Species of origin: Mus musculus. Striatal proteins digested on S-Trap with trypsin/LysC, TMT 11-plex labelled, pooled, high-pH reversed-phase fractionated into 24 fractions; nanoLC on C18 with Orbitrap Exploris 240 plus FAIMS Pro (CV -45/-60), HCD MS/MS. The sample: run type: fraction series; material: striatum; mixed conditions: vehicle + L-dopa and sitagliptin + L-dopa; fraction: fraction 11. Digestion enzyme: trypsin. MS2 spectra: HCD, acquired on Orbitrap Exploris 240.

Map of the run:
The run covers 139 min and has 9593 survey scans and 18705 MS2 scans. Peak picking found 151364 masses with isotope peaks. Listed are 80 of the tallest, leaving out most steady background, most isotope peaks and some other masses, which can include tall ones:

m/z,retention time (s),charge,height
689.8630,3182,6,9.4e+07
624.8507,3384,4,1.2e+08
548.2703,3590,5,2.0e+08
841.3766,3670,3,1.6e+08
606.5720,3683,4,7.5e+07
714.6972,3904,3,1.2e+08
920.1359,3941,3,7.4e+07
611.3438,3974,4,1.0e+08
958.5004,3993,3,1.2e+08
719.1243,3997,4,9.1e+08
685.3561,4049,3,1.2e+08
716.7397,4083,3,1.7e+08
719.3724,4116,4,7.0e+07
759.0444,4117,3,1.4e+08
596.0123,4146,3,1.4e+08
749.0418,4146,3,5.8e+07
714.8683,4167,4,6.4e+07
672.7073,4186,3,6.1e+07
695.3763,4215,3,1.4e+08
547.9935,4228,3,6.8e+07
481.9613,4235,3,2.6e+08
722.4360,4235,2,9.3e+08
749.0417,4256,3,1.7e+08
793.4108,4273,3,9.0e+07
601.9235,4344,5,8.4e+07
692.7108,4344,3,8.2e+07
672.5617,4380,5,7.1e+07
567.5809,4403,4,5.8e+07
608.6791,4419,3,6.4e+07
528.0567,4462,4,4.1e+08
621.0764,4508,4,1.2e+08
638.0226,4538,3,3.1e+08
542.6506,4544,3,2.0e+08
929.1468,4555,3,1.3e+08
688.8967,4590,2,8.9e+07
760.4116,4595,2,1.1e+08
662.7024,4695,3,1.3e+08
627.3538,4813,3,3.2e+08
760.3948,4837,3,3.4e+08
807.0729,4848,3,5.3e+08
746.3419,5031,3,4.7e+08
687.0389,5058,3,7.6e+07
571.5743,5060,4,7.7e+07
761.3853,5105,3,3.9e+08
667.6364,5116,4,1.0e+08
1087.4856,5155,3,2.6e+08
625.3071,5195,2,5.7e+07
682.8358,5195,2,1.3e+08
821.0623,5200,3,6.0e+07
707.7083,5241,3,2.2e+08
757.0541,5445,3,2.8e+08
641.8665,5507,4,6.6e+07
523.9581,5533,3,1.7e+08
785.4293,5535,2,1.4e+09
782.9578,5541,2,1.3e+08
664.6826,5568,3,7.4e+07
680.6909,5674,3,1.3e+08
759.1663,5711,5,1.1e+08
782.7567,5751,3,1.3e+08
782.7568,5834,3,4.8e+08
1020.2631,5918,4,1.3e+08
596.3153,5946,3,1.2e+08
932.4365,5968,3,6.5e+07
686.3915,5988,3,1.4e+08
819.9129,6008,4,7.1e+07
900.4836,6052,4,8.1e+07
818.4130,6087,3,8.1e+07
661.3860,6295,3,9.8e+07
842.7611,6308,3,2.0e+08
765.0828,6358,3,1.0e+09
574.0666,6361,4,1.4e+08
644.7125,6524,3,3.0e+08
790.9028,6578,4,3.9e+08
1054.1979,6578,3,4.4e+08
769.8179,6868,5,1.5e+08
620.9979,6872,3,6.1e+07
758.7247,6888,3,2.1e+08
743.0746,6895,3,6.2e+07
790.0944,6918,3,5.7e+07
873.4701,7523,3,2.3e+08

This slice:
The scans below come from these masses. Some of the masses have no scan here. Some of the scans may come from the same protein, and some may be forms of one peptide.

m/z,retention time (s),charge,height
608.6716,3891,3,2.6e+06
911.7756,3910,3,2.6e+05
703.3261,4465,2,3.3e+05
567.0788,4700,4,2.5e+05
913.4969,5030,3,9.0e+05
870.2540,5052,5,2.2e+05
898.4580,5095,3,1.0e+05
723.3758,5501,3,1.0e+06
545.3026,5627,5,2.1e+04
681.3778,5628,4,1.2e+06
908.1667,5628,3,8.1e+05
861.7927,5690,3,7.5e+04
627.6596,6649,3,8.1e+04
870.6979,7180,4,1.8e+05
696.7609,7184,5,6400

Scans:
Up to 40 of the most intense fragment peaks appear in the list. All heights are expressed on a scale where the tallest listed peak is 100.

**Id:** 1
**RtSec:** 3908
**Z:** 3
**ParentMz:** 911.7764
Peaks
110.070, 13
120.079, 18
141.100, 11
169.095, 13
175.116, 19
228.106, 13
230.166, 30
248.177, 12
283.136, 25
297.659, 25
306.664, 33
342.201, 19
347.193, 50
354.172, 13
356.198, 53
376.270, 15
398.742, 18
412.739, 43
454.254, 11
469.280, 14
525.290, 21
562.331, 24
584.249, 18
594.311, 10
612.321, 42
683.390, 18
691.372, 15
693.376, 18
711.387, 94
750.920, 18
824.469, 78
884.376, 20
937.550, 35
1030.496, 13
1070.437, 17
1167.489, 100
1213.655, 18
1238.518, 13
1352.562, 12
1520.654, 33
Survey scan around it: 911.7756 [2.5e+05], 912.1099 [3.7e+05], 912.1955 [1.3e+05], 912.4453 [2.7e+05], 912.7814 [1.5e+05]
Peptide call: [TMT6plex]-SHASVIIFEPANAPGEC[Carbamidomethyl]SGYIER
Conf.: confident, 99%
Protein: Paternally-expressed gene 3 protein (Peg3, Q3URU2)
Explained peaks:
  110.070 imm H
  120.079 imm F
  141.100 PA-CO internal
  169.095 PA internal
  175.116 y1
  230.166 tag ion
  283.136 PAN internal
  297.659 b4-H2O++
  306.664 b4++
  347.193 b5-H2O++
  354.172 PANA internal
  356.198 b5++
  412.739 b6++
  454.254 b2
  469.280 b7++
  525.290 b3
  584.249 y10++
  594.311 b4-H2O
  612.321 b4
  683.390 a5
  691.372 b11++
  693.376 b5-H2O
  711.387 b5
  824.469 b6
  884.376 y7
  937.550 b7
  1070.437 y9
  1167.489 y10
  1213.655 b9
  1238.518 y11
  1352.562 y12
  1520.654 y14

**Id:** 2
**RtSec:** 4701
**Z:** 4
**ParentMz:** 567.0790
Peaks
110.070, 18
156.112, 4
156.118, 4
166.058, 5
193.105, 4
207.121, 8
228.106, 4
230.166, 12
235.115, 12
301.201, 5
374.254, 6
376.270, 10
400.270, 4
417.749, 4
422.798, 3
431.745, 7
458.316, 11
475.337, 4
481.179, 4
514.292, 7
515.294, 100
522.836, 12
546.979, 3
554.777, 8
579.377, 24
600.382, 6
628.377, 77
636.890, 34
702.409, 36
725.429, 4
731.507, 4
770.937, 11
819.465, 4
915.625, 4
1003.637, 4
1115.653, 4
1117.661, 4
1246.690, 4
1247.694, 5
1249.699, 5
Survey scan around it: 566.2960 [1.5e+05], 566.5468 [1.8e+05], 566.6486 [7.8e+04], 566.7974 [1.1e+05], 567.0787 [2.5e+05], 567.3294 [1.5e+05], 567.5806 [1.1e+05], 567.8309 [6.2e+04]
Peptide call: [TMT6plex]-AVDIPHM[Oxidation]D[Dehydrated]IEALK[TMT6plex]K[TMT6plex]
Conf.: possible, 60%
Alternative assignments: [TMT6plex]-AVDIPHM[Oxidation]DIE[Dehydrated]ALK[TMT6plex]K[TMT6plex], unlikely, 25%; none of these, unlikely, 15%
Protein: Large ribosomal subunit protein uL1 (Rpl10a, P53026)
Explained peaks under the best match:
  110.070 imm H
  207.121 PH-CO internal
  230.166 tag ion
  235.115 PH internal
  301.201 b1
  376.270 y1
  400.270 b2
  431.745 b6++
  514.292 y9+++
  515.294 b3
  600.382 a4
  628.377 b4
  702.409 y8++
  725.429 b5
  770.937 y9++
  819.465 y10++

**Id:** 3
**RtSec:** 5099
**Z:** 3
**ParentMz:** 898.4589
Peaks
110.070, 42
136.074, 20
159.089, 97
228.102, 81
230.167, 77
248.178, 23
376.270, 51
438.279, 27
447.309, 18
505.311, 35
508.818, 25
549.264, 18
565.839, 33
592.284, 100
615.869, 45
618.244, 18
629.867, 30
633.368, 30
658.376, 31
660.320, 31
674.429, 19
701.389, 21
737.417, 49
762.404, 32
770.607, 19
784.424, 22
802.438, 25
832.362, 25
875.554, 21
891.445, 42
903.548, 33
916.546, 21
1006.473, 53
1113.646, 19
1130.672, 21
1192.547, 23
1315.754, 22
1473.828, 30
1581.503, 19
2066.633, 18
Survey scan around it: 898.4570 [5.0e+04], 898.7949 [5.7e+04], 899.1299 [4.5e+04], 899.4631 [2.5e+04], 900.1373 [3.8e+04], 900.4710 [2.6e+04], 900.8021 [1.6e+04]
Peptide call: [TMT6plex]-LRQYLLNQGWWDEEQEK[TMT6plex]
Conf.: confident, 99%
Protein: 2-oxoisovalerate dehydrogenase subunit alpha, mitochondrial (Bckdha, P50136)
Explained peaks:
  136.074 imm Y
  159.089 imm W
  230.167 tag ion
  376.270 y1
  505.311 y2
  508.818 b6++
  565.839 b7++
  629.867 b8++
  633.368 y3
  658.376 b9++
  762.404 y4
  875.554 a5
  891.445 y5
  903.548 b5
  1006.473 y6
  1113.646 b7-NH3
  1130.672 b7
  1192.547 y7
  1315.754 b9

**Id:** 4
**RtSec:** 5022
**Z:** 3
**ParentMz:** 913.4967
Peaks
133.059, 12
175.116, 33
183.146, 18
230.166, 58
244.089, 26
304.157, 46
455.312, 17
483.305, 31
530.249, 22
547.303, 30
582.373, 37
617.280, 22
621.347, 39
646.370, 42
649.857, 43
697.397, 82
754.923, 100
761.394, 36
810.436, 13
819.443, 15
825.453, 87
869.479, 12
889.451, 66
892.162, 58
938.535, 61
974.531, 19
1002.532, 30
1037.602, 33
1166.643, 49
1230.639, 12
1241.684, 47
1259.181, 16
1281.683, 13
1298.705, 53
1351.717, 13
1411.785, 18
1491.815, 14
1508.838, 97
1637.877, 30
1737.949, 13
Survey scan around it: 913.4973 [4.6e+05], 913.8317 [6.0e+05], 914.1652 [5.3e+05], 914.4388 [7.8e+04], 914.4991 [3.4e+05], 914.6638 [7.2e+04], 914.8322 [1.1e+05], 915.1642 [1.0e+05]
Peptide call: [TMT6plex]-M[Oxidation]GLVDQLVEPLGPGIK[TMT6plex]SPEER
Conf.: confident, 99%
Protein: Trifunctional enzyme subunit alpha, mitochondrial (Hadha, Q8BMS1)
Explained peaks:
  175.116 y1
  230.166 tag ion
  244.089 DQ internal
  304.157 y2
  483.305 b3-CH4SO
  530.249 y4
  547.303 b3
  582.373 b4-CH4SO
  617.280 y5
  621.347 y9++
  646.370 b4
  649.857 y10++
  697.397 y11-H2O++
  754.923 y12++
  761.394 b5
  810.436 y13-H2O++
  819.443 y13++
  825.453 b6-CH4SO
  889.451 b6
  892.162 precursor-CH4SO+++
  938.535 b7-CH4SO
  974.531 y6
  1002.532 b7
  1037.602 b8-CH4SO
  1166.643 b9-CH4SO
  1230.639 b9
  1241.684 y9
  1281.683 y10-NH3
  1298.705 y10
  1411.785 y11
  1491.815 y12-NH3
  1508.838 y12
  1637.877 y13

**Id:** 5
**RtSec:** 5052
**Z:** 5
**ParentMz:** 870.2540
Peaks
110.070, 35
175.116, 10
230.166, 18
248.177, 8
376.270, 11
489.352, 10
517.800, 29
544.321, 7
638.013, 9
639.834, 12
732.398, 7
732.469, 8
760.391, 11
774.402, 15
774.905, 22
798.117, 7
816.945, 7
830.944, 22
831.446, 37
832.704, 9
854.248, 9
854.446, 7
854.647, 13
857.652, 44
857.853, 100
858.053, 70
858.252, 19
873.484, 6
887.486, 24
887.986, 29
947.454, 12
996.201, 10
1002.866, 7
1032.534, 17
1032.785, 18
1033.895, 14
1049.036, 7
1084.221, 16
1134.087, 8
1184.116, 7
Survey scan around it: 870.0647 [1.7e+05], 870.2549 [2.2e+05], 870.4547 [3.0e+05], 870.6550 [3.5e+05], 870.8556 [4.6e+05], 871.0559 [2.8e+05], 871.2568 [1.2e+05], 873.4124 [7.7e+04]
Peptide call: [TMT6plex]-SLNSEM[Oxidation]DNILANLRLPAK[TMT6plex]PEVSSDEDVQYRVITR
Conf.: possible, 60%
Alternative assignments: none of these, possible, 40%
Protein: Trifunctional enzyme subunit alpha, mitochondrial (Hadha, Q8BMS1), if the peptide is right
Explained peaks:
  175.116 y1
  230.166 tag ion
  517.800 y8++
  544.321 b3
  639.834 y10++
  732.398 a5
  760.391 b5
  774.402 y18+++

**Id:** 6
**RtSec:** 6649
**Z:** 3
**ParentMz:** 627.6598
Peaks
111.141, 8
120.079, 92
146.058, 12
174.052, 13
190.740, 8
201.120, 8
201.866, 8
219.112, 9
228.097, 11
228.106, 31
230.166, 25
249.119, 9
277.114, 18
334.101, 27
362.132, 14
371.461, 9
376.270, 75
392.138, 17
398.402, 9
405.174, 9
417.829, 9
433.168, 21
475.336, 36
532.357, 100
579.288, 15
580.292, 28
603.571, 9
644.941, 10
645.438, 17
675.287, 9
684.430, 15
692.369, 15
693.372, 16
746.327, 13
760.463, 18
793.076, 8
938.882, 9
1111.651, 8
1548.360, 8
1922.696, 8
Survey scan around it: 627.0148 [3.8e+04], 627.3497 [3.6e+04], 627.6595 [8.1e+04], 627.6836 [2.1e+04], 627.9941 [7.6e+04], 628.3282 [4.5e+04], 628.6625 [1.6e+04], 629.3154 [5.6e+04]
Peptide call: ADM[Oxidation]VIEAVFEDLGVK[TMT6plex]
Conf.: confident, 99%
Protein: Trifunctional enzyme subunit alpha, mitochondrial (Hadha, Q8BMS1)
Explained peaks:
  120.079 imm F
  230.166 tag ion
  249.119 FE-CO internal
  277.114 FE internal
  334.101 b3
  362.132 DM[Oxidation]V internal
  376.270 y1
  392.138 FED internal
  405.174 a4
  433.168 b4
  475.336 y2
  532.357 y3
  645.438 y4
  675.287 b6
  746.327 b7
  760.463 y5

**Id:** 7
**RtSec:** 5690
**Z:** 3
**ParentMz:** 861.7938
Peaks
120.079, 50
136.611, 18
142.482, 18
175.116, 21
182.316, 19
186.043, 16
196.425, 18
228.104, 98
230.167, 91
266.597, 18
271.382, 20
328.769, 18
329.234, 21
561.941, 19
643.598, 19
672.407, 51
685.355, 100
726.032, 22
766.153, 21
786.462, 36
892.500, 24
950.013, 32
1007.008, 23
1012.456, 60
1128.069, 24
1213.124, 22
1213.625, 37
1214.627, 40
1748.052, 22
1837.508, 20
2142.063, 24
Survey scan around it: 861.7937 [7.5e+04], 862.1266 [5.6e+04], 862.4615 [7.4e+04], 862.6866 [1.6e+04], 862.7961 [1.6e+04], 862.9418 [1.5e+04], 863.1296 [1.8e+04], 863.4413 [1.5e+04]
Peptide call: [TMT6plex]-VLEALK[TMT6plex]SSGVEPDDYFLSR
Conf.: probable, 90%
Protein: Nuclease EXOG, mitochondrial (Exog, Q8C163)
Explained peaks:
  120.079 imm F
  175.116 y1
  230.167 tag ion
  329.234 b1
  672.407 b9++
  685.355 y5
  786.462 b11++
  892.500 b13++
  950.013 b14++
  1007.008 y16++
  1012.456 y8
  1128.069 y18++
  2142.063 y17

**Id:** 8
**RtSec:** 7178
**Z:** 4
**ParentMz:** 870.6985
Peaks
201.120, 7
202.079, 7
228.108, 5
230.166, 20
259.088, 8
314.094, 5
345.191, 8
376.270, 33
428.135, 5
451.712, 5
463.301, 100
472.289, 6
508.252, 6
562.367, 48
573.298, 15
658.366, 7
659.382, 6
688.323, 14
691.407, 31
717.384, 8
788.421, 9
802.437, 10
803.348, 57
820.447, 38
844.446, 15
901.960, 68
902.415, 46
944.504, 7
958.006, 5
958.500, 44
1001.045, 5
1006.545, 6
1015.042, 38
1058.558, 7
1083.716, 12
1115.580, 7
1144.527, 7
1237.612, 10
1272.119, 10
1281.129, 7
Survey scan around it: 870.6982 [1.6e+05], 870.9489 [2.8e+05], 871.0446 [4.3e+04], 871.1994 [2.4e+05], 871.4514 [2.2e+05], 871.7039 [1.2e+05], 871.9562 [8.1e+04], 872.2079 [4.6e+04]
Peptide call: [TMT6plex]-DLDDDVIESVK[TMT6plex]DLLSNEDSVEEVSK[TMT6plex]
Conf.: confident, 99%
Protein: Sodium-dependent neutral amino acid transporter B(0)AT2 (Slc6a15, Q8BG16)
Explained peaks:
  201.120 LS internal
  202.079 SN internal
  230.166 tag ion
  259.088 EE internal
  345.191 b1
  376.270 y1
  463.301 y2
  562.367 y3
  573.298 b3
  659.382 SVK[TMT6plex]D internal
  688.323 b4
  691.407 y4
  717.384 y15+++
  802.437 y5-H2O
  803.348 b5
  820.447 y5
  844.446 b11++
  901.960 b12++
  902.415 b6
  958.500 b13++
  1006.545 y7
  1015.042 b14++
  1058.558 b15++
  1115.580 b16++
  1237.612 b18++
  1272.119 b19-H2O++
  1281.129 b19++

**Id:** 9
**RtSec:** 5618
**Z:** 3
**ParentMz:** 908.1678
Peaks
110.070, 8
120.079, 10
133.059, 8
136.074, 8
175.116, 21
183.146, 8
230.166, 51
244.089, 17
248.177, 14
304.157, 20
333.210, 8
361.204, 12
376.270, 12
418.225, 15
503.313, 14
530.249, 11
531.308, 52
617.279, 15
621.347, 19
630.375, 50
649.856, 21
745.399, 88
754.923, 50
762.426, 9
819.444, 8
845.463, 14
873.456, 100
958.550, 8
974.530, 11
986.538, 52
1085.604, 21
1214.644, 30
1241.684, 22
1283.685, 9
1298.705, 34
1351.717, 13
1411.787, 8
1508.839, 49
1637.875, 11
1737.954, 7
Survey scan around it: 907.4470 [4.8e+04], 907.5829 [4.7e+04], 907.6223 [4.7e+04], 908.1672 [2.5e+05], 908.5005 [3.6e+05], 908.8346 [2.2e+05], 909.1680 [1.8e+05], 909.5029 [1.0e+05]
Against scan 4, this peptide measures about 15.99 Da lighter. The peaks in common include that scan's y9++, y10, y10++, y11, y12, y12++, y13 and y13++. Moved by the same mass: scan 4's b3 to 531.308, b4 to 630.375, b5 to 745.399, b6 to 873.456, b7 to 986.538.
Peptide call: [TMT6plex]-MGLVDQLVEPLGPGIK[TMT6plex]SPEER
Conf.: confident, 99%
Protein: Trifunctional enzyme subunit alpha, mitochondrial (Hadha, Q8BMS1)
Explained peaks:
  175.116 y1
  230.166 tag ion
  244.089 DQ internal
  304.157 y2
  333.210 a1
  361.204 b1
  418.225 b2
  503.313 a3
  530.249 y4
  531.308 b3
  617.279 y5
  621.347 y9++
  630.375 b4
  649.856 y10++
  745.399 b5
  754.923 y12++
  819.444 y13++
  845.463 a6
  873.456 b6
  958.550 a7
  974.530 y6
  986.538 b7
  1085.604 b8
  1214.644 b9
  1241.684 y9
  1298.705 y10
  1411.787 y11
  1508.839 y12
  1637.875 y13

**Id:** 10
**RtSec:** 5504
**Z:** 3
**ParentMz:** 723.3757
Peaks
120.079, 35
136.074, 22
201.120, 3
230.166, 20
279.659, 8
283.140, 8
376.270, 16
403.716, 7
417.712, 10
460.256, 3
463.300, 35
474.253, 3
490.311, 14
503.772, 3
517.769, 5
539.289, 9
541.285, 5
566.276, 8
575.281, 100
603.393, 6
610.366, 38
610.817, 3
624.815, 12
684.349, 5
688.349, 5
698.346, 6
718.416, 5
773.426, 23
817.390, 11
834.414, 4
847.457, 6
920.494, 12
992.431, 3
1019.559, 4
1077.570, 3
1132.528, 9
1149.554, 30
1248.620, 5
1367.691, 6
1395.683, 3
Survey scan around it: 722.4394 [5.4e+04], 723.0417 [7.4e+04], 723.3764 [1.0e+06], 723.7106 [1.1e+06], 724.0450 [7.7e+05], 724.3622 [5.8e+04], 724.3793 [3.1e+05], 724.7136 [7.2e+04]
Peptide call: [TMT6plex]-GRDFELSDVFYFSK[TMT6plex]
Conf.: confident, 99%
Protein: Glycerol-3-phosphate acyltransferase 3 (Gpat3, Q8C0N2)
Explained peaks:
  120.079 imm F
  136.074 imm Y
  201.120 LS internal
  230.166 tag ion
  279.659 b3++
  376.270 y1
  417.712 b5++
  463.300 y2
  474.253 b6++
  517.769 b7++
  541.285 b3-NH3
  566.276 b8-H2O++
  575.281 b8++
  610.366 y3
  624.815 b9++
  688.349 b4-NH3
  698.346 b10++
  773.426 y4
  817.390 b5-NH3
  834.414 b5
  920.494 y5
  1019.559 y6
  1132.528 b8-NH3
  1149.554 b8
  1248.620 b9
  1367.691 a10
  1395.683 b10

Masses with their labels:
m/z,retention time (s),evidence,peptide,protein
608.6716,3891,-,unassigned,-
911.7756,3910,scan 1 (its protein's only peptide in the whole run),[TMT6plex]-SHASVIIFEPANAPGEC[Carbamidomethyl]SGYIER,Peg3 (rests on one peptide)
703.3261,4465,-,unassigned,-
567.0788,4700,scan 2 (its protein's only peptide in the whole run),[TMT6plex]-AVDIPHM[Oxidation]D[Dehydrated]IEALK[TMT6plex]K[TMT6plex] (site uncertain),Rpl10a (rests on one peptide)
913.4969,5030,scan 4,[TMT6plex]-M[Oxidation]GLVDQLVEPLGPGIK[TMT6plex]SPEER,Hadha
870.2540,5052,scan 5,[TMT6plex]-SLNSEM[Oxidation]DNILANLRLPAK[TMT6plex]PEVSSDEDVQYRVITR (uncertain),"Hadha, if the peptide is right"
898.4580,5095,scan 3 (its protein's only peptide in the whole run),[TMT6plex]-LRQYLLNQGWWDEEQEK[TMT6plex],Bckdha (rests on one peptide)
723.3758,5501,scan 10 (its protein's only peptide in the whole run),[TMT6plex]-GRDFELSDVFYFSK[TMT6plex],Gpat3 (rests on one peptide)
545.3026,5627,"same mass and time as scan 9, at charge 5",[TMT6plex]-MGLVDQLVEPLGPGIK[TMT6plex]SPEER,Hadha
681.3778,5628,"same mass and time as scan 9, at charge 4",[TMT6plex]-MGLVDQLVEPLGPGIK[TMT6plex]SPEER,Hadha
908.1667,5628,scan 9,[TMT6plex]-MGLVDQLVEPLGPGIK[TMT6plex]SPEER,Hadha
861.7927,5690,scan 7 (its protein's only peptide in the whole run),[TMT6plex]-VLEALK[TMT6plex]SSGVEPDDYFLSR,Exog (rests on one peptide)
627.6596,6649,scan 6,ADM[Oxidation]VIEAVFEDLGVK[TMT6plex],Hadha
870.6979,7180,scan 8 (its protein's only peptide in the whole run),[TMT6plex]-DLDDDVIESVK[TMT6plex]DLLSNEDSVEEVSK[TMT6plex],Slc6a15 (rests on one peptide)
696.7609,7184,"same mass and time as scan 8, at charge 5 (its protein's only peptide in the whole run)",[TMT6plex]-DLDDDVIESVK[TMT6plex]DLLSNEDSVEEVSK[TMT6plex],Slc6a15 (rests on one peptide)

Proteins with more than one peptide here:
- Scans 4, 6 and 9: 2 peptides of Trifunctional enzyme subunit alpha, mitochondrial (Hadha, Q8BMS1). These scans cover residues 215-235 and 441-455 of its 763 residues. Scan 5 may belong here too.